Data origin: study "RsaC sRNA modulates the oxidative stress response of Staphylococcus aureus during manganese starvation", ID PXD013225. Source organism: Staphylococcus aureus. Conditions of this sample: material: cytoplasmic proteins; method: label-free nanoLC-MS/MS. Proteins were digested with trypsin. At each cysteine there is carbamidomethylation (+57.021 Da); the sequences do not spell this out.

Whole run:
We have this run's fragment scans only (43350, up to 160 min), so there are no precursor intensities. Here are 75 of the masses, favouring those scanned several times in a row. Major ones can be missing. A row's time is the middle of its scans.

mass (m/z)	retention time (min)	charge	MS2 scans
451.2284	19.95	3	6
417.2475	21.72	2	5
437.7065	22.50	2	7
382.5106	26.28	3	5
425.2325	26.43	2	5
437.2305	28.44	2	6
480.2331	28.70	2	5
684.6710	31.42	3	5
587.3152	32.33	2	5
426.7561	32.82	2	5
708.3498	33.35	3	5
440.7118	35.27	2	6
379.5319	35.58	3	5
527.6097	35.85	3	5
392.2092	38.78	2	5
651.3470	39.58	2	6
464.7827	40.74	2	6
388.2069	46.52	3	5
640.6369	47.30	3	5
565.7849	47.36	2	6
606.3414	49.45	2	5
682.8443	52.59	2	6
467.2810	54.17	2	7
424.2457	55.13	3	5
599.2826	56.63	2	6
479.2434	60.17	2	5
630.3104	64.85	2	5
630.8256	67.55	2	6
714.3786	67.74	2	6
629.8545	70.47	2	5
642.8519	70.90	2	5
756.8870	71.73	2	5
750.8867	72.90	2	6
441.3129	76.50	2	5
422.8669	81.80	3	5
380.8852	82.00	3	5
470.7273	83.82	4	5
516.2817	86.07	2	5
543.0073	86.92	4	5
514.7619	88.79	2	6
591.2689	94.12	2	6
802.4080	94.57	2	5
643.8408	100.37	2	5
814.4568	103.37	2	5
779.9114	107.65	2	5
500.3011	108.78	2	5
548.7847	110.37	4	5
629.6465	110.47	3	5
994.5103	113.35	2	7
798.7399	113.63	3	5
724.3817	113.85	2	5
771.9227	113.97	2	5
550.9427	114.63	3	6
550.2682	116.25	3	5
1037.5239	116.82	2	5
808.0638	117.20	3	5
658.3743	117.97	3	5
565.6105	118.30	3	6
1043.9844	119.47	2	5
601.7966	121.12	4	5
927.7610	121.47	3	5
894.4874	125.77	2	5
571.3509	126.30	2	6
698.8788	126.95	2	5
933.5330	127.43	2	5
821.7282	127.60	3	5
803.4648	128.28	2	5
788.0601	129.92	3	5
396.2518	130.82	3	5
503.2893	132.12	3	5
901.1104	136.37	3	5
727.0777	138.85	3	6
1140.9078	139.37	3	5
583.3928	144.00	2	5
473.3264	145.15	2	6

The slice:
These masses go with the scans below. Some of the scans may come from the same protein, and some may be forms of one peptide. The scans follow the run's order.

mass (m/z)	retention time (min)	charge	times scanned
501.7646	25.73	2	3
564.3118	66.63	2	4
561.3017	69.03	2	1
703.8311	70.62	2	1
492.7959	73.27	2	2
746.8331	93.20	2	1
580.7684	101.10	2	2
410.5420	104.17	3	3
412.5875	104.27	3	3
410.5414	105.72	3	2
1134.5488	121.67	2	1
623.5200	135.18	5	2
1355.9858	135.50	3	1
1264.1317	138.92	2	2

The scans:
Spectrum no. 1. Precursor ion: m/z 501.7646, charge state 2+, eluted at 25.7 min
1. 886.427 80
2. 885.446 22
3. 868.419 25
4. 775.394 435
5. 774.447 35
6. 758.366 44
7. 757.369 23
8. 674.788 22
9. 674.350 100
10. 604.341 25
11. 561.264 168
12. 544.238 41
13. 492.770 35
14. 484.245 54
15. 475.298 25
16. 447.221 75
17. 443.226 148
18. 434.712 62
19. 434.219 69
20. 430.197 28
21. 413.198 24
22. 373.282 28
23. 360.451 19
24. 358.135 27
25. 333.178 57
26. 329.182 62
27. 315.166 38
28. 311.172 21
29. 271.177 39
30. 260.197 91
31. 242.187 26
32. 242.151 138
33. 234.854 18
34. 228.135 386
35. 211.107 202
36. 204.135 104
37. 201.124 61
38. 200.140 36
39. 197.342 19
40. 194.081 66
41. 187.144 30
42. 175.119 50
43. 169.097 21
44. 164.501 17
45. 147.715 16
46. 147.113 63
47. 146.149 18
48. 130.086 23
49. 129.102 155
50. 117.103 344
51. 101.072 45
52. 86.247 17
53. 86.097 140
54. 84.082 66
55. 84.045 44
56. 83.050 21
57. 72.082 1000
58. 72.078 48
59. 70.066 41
Explained peaks: 72.082 imm(V), 84.045 imm(E-H2O), 84.082 imm(K-NH3), 86.097 imm(L/I), 101.072 imm(Q), 129.102 y1-H2O, 130.086 y1-NH3, 147.113 y1, 200.140 a2, 204.135 y2, 211.107 b2-NH3, 228.135 b2, 311.172 b3-H2O, 315.166 y3-H2O, 329.182 b3, 333.178 y3, 358.135 int NNE, 430.197 y4-NH3, 443.226 y8-H2O 2+, 447.221 y4, 544.238 y5-NH3, 561.264 y5, 674.350 y6, 758.366 y7-NH3, 775.394 y7, 885.446 y8-H2O, 886.427 y8-NH3
Likeliest peptide: VQTLNNEGK
Certainty: 99%

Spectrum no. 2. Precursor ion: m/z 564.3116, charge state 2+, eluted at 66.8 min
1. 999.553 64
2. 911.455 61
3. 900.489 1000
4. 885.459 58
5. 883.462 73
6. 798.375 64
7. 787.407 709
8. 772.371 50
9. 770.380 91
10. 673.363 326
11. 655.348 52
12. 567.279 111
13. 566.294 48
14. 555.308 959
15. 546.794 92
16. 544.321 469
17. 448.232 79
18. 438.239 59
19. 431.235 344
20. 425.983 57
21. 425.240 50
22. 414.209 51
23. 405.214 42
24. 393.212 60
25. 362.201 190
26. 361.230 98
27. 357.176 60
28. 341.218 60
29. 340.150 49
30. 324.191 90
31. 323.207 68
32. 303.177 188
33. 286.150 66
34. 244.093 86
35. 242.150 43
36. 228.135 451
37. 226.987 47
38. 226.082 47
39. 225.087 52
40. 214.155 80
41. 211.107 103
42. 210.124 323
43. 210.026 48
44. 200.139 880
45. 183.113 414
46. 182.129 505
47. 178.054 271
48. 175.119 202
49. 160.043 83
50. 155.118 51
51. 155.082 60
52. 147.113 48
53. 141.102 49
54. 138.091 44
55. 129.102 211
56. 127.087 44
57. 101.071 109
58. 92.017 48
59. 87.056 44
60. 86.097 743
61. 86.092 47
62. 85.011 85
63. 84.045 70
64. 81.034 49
Explained peaks: 84.045 imm(E-H2O), 86.097 imm(L/I), 87.056 imm(N), 101.071 a1, 175.119 y1, 200.139 a2, 210.124 b2-H2O, 211.107 b2-NH3, 214.155 int LQ-CO, 226.082 int NE-H2O, 228.135 b2, 242.150 int LQ, 244.093 int NE, 286.150 y2-NH3, 303.177 y2, 323.207 b3-H2O, 324.191 b3-NH3, 341.218 b3, 357.176 int LNE, 414.209 y3-NH3, 431.235 y3, 438.239 b4-NH3, 544.321 y4, 555.308 p-H2O 2+, 566.294 b5-H2O, 567.279 b5-NH3, 655.348 y5-H2O, 673.363 y5, 770.380 y6-NH3, 787.407 y6, 883.462 y7-NH3, 900.489 y7, 999.553 y8
Likeliest peptide: QVLNELQQR
Certainty: 99%

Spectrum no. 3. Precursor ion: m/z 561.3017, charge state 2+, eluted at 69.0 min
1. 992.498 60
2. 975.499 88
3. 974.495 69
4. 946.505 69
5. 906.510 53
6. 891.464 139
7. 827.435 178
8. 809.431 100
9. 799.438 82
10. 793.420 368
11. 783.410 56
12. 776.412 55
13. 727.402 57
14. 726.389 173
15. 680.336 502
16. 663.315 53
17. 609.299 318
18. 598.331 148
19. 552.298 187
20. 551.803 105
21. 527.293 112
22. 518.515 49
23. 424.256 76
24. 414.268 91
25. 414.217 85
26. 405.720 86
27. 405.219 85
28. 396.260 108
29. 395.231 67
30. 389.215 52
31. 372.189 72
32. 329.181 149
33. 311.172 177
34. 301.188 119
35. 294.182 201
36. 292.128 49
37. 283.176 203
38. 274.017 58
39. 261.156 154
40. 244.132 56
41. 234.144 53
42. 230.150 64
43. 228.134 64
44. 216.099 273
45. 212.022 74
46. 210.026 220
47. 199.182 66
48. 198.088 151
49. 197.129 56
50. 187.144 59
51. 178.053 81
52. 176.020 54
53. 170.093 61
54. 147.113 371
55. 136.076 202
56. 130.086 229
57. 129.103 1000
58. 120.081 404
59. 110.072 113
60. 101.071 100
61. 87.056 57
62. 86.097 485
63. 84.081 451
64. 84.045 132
Explained peaks: 84.045 imm(Q-NH3), 84.081 imm(K-NH3), 86.097 imm(L/I), 87.056 a2, 101.071 imm(Q), 129.103 y1-H2O, 130.086 y1-NH3, 136.076 imm(Y), 147.113 y1, 198.088 b3-H2O, 216.099 b3, 244.132 y2-NH3, 261.156 y2, 292.128 int YQ, 301.188 a4, 311.172 b4-H2O, 329.181 b4, 372.189 y3-NH3, 389.215 y3, 424.256 b5-H2O, 552.298 p-H2O 2+, 609.299 y5, 663.315 y6-NH3, 680.336 y6, 793.420 y7, 906.510 y8, 975.499 b10
Likeliest peptide: GGTLLAGYQNK
Certainty: 99%

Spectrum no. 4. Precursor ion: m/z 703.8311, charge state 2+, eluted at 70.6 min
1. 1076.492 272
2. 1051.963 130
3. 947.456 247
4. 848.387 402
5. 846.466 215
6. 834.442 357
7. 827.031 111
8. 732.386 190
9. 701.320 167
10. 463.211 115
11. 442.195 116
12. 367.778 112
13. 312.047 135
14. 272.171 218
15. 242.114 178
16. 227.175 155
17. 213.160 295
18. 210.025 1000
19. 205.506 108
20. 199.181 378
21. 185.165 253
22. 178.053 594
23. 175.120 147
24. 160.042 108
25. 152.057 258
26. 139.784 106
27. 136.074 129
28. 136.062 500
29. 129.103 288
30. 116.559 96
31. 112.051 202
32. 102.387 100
Explained peaks: 175.120 y1, 242.114 b3-H2O, 272.171 y2, 442.195 b5-H2O, 701.320 y6, 848.387 y7, 947.456 y8, 1076.492 y9
Likeliest peptide: TGTAEVFQN[+0.9840]GEPR
Certainty: 95%

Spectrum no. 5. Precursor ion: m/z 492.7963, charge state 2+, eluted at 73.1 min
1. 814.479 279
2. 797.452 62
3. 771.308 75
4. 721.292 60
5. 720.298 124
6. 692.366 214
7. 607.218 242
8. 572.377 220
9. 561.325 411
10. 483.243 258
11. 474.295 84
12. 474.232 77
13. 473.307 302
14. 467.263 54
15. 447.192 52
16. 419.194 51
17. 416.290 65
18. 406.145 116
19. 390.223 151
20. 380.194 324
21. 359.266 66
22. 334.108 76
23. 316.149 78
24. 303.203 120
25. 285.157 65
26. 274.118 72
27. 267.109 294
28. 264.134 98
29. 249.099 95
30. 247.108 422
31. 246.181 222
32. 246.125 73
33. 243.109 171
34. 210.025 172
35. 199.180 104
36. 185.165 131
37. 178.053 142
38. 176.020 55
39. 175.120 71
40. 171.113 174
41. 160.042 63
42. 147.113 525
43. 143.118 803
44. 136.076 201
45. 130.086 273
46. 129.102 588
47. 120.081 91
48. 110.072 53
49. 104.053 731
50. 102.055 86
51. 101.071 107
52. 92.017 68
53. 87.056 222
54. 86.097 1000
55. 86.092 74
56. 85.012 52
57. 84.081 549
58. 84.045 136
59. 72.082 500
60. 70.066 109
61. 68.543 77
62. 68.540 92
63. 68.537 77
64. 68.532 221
Explained peaks: 72.082 imm(V), 84.045 imm(Q-NH3), 84.081 imm(K-NH3), 86.097 imm(L/I), 87.056 imm(N), 101.071 imm(Q), 129.102 y1-H2O, 130.086 y1-NH3, 143.118 a2, 147.113 y1, 171.113 b2, 246.181 y2, 285.157 b3, 303.203 y3, 416.290 y4, 473.307 y5, 572.377 y6, 797.452 y8-NH3, 814.479 y8
Likeliest peptide: GLNQVGLGVK
Certainty: 99%
Likely co-fragmented peptide: QYMSDIVK (2+, m/z 492.25): 359.266 y3, 474.295 y4, 561.325 y5, 692.366 y6

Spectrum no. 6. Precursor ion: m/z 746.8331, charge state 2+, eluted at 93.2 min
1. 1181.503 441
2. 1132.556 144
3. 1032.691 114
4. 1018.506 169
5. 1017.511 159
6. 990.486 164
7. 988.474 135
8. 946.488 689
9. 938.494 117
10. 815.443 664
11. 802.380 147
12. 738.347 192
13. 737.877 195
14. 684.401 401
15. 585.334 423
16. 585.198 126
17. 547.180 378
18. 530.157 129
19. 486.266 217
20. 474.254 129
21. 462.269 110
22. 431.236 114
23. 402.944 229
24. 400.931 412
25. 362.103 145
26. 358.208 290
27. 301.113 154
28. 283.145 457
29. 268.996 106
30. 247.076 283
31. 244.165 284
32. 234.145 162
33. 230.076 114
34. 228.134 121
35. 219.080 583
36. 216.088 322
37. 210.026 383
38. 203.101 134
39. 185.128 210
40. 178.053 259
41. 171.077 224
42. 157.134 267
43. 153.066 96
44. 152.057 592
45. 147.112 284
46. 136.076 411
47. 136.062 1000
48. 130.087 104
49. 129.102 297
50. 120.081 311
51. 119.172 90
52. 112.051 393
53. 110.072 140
Explained peaks: 129.102 y1-H2O, 130.087 y1-NH3, 147.112 y1, 219.080 a2, 244.165 y2, 247.076 b2, 301.113 int DNA, 358.208 y3, 362.103 b3, 486.266 y4, 530.157 b5-NH3, 547.180 b5, 585.334 y5, 684.401 y6, 815.443 y7, 946.488 y8, 1017.511 y9, 1018.506 y9 isotope
Likeliest peptide: DMDNAMMVVQNPK
Certainty: 99%

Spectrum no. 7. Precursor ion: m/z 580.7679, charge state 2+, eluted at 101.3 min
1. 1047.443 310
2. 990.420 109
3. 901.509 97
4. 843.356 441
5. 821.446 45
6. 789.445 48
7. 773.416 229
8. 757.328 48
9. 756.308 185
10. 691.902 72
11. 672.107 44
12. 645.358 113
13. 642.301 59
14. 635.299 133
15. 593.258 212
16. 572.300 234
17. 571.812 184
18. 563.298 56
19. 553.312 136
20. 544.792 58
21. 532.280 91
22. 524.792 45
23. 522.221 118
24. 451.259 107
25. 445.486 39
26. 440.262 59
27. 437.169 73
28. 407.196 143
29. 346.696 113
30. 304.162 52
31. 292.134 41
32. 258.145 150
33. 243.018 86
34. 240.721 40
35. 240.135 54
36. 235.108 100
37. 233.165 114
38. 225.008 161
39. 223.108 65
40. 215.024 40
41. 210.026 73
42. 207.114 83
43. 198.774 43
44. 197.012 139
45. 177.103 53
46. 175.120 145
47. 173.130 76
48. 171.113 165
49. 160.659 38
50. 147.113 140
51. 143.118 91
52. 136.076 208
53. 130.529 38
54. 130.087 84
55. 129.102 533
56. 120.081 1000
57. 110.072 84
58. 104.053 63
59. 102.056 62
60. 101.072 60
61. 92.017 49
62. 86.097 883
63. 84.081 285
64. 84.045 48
Explained peaks: 84.045 imm(E-H2O), 84.081 imm(K-NH3), 86.097 imm(L/I), 102.056 imm(E), 104.053 imm(M), 120.081 imm(F), 129.102 y1-H2O, 130.087 y1-NH3, 136.076 imm(Y), 143.118 a2, 147.113 y1, 171.113 b2, 207.114 int FS-CO, 235.108 int FS, 258.145 y2-H2O, 407.196 y3, 437.169 int SYAD, 522.221 y4, 593.258 y5, 843.356 y7, 990.420 y8, 1047.443 y9
Likeliest peptide: LGFSYADMEK
Certainty: 99%

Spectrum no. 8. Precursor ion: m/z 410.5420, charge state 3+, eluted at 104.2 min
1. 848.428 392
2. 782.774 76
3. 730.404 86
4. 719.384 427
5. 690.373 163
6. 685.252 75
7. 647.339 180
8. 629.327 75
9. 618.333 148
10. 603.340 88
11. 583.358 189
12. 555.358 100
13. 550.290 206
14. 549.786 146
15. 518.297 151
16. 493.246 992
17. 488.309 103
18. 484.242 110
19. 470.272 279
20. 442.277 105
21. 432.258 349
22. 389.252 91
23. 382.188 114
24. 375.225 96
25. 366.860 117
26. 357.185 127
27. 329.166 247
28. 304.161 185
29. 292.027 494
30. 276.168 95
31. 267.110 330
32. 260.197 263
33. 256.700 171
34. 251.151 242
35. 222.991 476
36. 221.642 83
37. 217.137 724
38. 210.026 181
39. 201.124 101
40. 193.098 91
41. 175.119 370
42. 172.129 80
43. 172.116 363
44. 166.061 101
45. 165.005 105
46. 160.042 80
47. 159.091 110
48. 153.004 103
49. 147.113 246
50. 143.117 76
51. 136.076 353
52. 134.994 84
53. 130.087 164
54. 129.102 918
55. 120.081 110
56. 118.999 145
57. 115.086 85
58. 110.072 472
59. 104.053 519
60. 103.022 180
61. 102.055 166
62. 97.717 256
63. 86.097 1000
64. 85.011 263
Explained peaks: 86.097 imm(L/I), 102.055 imm(E), 104.053 imm(M), 110.072 imm(H), 159.091 imm(W), 175.119 y1, 217.137 a2, 251.151 int LH, 267.110 int HE, 304.161 y2, 329.166 y7 3+, 366.860 y8 3+, 382.188 b3, 432.258 y3, 484.242 y7-H2O 2+, 493.246 y7 2+, 549.786 y8 2+, 618.333 y4, 719.384 y5, 848.428 y6
Likeliest peptide: MLHETWKER
Certainty: 99%

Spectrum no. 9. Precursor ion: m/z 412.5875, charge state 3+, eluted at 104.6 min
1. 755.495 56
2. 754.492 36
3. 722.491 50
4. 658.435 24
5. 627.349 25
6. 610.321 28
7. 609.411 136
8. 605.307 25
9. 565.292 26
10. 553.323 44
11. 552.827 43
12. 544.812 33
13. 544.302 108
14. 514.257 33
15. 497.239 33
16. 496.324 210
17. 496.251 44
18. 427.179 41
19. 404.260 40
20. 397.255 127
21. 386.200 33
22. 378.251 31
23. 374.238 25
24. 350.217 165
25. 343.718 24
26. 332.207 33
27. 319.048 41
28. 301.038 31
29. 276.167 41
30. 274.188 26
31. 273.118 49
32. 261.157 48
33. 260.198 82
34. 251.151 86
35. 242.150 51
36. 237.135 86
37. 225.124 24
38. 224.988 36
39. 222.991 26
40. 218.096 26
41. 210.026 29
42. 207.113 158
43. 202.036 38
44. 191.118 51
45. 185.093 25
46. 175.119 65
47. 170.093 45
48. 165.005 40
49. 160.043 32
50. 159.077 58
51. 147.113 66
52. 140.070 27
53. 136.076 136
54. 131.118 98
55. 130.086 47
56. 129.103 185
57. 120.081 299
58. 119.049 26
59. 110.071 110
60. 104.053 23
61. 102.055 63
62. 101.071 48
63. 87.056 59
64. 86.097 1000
Explained peaks: 86.097 imm(L/I), 87.056 imm(N), 101.071 imm(Q), 110.071 imm(H), 129.103 y1-H2O, 130.086 y1-NH3, 147.113 y1, 159.077 int TG, 225.124 b2-NH3, 237.135 int VH, 242.150 b2, 251.151 int HL, 260.198 y2, 273.118 int TGN, 332.207 y9 3+, 350.217 int LVH, 386.200 int TGNL, 397.255 y3, 496.251 b5-H2O, 496.324 y4, 497.239 b5-NH3, 514.257 b5, 552.827 y10-H2O 2+, 553.323 y10-NH3 2+, 609.411 y5, 610.321 b6-NH3, 627.349 b6, 722.491 y6
Likeliest peptide: IQTGNLLVHLK
Certainty: 99%

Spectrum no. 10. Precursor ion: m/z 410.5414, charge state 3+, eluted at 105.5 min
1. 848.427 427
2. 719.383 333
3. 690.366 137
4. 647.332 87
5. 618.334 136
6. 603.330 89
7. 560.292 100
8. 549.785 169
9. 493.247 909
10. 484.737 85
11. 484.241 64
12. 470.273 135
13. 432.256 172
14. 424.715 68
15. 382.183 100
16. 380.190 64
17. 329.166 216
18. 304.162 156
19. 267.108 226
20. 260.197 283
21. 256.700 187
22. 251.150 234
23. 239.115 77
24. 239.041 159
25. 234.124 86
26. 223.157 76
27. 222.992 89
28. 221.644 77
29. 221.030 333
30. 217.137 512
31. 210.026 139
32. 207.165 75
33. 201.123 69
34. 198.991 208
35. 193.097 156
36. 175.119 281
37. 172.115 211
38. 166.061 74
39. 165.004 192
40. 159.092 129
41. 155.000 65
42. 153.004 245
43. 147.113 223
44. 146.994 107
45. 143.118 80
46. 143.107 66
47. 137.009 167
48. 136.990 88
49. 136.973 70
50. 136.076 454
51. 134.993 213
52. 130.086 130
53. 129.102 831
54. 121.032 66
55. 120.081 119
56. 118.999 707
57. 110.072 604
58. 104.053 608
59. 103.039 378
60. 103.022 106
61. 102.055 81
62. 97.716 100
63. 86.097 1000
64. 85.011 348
Same precursor as scan 8. Shared peaks include that scan's y2, y3, y4, y5, y6, y7 2+, y7 3+ and y8 2+.
Explained peaks: 86.097 imm(L/I), 102.055 imm(E), 104.053 imm(M), 110.072 imm(H), 159.092 imm(W), 175.119 y1, 217.137 a2, 223.157 int LH-CO, 239.115 int HE-CO, 251.150 int LH, 267.108 int HE, 304.162 y2, 329.166 y7 3+, 380.190 int LHE, 424.715 y6 2+, 432.256 y3, 484.241 y7-H2O 2+, 484.737 y7-NH3 2+, 493.247 y7 2+, 549.785 y8 2+, 618.334 y4, 719.383 y5, 848.427 y6
Likeliest peptide: MLHETWKER
Certainty: 99%

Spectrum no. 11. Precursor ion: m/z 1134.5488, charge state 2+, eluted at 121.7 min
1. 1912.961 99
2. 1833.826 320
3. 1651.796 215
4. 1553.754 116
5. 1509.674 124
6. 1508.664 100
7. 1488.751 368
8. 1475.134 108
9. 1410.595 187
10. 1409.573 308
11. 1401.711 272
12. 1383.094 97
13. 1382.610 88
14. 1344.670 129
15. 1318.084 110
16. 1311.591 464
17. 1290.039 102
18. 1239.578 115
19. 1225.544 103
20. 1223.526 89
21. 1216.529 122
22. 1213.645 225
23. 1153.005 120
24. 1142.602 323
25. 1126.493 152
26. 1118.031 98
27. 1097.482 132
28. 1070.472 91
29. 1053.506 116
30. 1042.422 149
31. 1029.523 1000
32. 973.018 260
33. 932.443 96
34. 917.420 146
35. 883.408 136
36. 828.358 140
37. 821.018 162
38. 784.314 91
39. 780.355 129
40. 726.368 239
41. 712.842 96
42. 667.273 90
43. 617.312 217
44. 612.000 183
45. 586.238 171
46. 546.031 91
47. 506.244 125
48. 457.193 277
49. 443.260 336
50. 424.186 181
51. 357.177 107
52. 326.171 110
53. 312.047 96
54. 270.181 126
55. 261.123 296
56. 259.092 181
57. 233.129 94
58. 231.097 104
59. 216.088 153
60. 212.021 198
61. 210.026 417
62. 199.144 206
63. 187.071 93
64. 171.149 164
Explained peaks: 357.177 b4, 424.186 int PYY, 443.260 y4, 780.355 b7, 1029.523 y10, 1126.493 b11, 1142.602 y11, 1213.645 y12, 1239.578 b12, 1344.670 y13, 1401.711 y14, 1488.751 y15, 1651.796 b16
Likeliest peptide: LAGDPYYSGMALPSDISSPAQK
Certainty: 90%

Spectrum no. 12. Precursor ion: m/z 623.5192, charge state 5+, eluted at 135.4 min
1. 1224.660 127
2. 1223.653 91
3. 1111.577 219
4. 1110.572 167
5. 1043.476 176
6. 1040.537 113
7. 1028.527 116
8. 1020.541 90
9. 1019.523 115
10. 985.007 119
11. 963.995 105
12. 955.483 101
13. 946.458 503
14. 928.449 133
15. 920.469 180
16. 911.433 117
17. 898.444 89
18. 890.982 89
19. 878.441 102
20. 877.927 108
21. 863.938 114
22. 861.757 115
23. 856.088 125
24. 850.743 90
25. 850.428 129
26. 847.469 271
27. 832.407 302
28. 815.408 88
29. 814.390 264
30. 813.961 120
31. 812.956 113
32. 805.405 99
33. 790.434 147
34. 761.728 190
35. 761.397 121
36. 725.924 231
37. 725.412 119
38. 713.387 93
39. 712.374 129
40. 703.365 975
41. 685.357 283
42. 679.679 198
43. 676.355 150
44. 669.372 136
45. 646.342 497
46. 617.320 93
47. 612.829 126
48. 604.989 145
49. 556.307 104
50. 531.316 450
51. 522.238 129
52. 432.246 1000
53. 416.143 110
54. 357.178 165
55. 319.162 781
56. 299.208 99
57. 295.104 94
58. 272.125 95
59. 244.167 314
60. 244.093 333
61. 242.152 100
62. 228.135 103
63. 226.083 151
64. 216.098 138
Explained peaks: nothing assigned
Likeliest peptide: no peptide assigned

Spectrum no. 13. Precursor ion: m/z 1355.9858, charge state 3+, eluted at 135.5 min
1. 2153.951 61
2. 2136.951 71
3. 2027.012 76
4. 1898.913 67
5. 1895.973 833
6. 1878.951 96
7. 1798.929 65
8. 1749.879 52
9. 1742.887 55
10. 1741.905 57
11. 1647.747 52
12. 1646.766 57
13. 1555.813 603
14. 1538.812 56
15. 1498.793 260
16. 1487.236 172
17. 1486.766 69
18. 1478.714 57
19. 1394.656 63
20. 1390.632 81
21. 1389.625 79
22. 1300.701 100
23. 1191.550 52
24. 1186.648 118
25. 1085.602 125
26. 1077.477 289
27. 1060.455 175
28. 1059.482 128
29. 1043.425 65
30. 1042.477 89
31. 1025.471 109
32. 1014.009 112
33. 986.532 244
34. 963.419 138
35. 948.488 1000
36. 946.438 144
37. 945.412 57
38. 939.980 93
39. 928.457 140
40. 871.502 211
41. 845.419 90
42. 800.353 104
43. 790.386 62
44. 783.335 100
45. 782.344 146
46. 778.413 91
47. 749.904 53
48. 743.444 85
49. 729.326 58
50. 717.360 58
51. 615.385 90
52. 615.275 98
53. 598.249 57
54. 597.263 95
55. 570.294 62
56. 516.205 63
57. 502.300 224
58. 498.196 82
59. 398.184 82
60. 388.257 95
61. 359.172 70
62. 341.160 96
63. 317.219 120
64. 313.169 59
Explained peaks: nothing assigned
Likeliest peptide: none found

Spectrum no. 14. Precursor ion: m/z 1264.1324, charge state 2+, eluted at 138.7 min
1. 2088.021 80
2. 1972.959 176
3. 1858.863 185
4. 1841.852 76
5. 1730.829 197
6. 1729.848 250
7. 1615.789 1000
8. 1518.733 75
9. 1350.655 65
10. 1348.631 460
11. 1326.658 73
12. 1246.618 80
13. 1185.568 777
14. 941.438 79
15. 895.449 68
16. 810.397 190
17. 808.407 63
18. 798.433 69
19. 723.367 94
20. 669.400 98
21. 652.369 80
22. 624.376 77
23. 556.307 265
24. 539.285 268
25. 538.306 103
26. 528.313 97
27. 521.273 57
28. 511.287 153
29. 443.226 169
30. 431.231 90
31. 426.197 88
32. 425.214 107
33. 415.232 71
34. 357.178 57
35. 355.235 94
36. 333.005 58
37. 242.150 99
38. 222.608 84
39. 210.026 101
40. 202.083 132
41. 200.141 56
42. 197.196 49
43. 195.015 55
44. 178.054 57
Explained peaks: 202.083 b2, 242.150 int IGA, 355.235 int IGAL, 357.178 int IEN, 415.232 a5, 425.214 b5-H2O, 426.197 b5-NH3, 431.231 int PGIY, 443.226 b5, 521.273 int IYPF, 528.313 a6, 538.306 b6-H2O, 539.285 b6-NH3, 556.307 b6, 652.369 b7-NH3, 669.400 b7, 723.367 y6, 798.433 b8, 808.407 y14 2+, 810.397 y7, 895.449 b9-NH3, 941.438 y8, 1185.568 y10, 1348.631 y11, 1518.733 y13, 1615.789 y14, 1729.848 y15, 1841.852 y16-NH3, 1858.863 y16
Likeliest peptide: SNIGALIENPGIYPFMSGYENLK
Certainty: 99%

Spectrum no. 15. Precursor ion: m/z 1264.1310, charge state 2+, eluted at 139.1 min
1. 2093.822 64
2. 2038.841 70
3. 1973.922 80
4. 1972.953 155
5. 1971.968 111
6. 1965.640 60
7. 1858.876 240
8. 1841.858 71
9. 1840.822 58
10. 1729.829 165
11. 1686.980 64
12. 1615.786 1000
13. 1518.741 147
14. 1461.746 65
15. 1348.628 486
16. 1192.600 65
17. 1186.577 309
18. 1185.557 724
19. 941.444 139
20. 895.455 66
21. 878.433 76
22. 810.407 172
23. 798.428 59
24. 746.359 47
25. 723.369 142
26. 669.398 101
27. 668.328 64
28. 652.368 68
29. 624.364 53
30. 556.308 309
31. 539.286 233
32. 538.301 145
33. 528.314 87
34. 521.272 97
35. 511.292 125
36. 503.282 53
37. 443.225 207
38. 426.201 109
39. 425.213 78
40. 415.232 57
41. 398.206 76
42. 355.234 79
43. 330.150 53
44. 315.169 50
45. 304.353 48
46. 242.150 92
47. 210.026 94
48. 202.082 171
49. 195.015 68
Same precursor as scan 14 and at about the same time. Recurring here: that scan's y7, y8, y10, y11, y13, y14, y15 and y16.
Explained peaks: 202.082 b2, 242.150 int IGA, 315.169 b3, 355.234 int IGAL, 415.232 a5, 425.213 b5-H2O, 426.201 b5-NH3, 443.225 b5, 503.282 y4, 528.314 a6, 538.301 b6-H2O, 539.286 b6-NH3, 556.308 b6, 652.368 b7-NH3, 669.398 b7, 723.369 y6, 798.428 b8, 810.407 y7, 895.455 b9-NH3, 941.444 y8, 1185.557 y10, 1348.628 y11, 1518.741 y13, 1615.786 y14, 1729.829 y15, 1840.822 y16-H2O, 1841.858 y16-NH3, 1858.876 y16, 1971.968 y17
Likeliest peptide: SNIGALIENPGIYPFMSGYENLK
Certainty: 99%

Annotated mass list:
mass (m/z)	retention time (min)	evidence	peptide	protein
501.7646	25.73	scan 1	VQTLNNEGK	4-hydroxybenzoyl-CoA thioesterase family active site protein (A0A518QCL3)
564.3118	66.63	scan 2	QVLNELQQR	Phosphatase (A0AAU8WNA1)
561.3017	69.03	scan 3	GGTLLAGYQNK	pbp3
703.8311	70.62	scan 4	TGTAEVFQN[+0.9840]GEPR	pbp3
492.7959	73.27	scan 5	GLNQVGLGVK	pbp3
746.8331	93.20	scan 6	DMDNAMMVVQNPK	pbp3
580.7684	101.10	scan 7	LGFSYADMEK	4-hydroxybenzoyl-CoA thioesterase family active site protein (A0A518QCL3)
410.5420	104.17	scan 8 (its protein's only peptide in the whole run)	MLHETWKER	YozC (A0A6A9GTU8) (rests on one peptide)
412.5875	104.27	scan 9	IQTGNLLVHLK	Phosphatase (A0AAU8WNA1)
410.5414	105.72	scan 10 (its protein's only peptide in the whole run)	MLHETWKER	YozC (A0A6A9GTU8) (rests on one peptide)
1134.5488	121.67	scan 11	LAGDPYYSGMALPSDISSPAQK	pbp3
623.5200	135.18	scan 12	unknown	-
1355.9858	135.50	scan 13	unknown	-
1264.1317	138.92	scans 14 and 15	SNIGALIENPGIYPFMSGYENLK	ATP-binding cassette domain-containing protein (A0A641A7R4)

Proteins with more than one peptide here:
- Scans 1 and 7: 2 peptides of 4-hydroxybenzoyl-CoA thioesterase family active site protein (E1948_06720, A0A518QCL3). These scans cover residues 41-50 and 136-144 of its 155 residues.
- Scans 2 and 9: 2 peptides of Phosphatase (CNH36_04850, A0AAU8WNA1). These scans cover residues 27-35 and 134-144 of its 274 residues.
- Scans 3, 4, 5, 6 and 11: 5 peptides of Penicillin binding protein 3 (pbp3, A0A218M249). These scans cover residues 346-358, 396-406, 460-481, 485-494 and 619-631 of its 691 residues.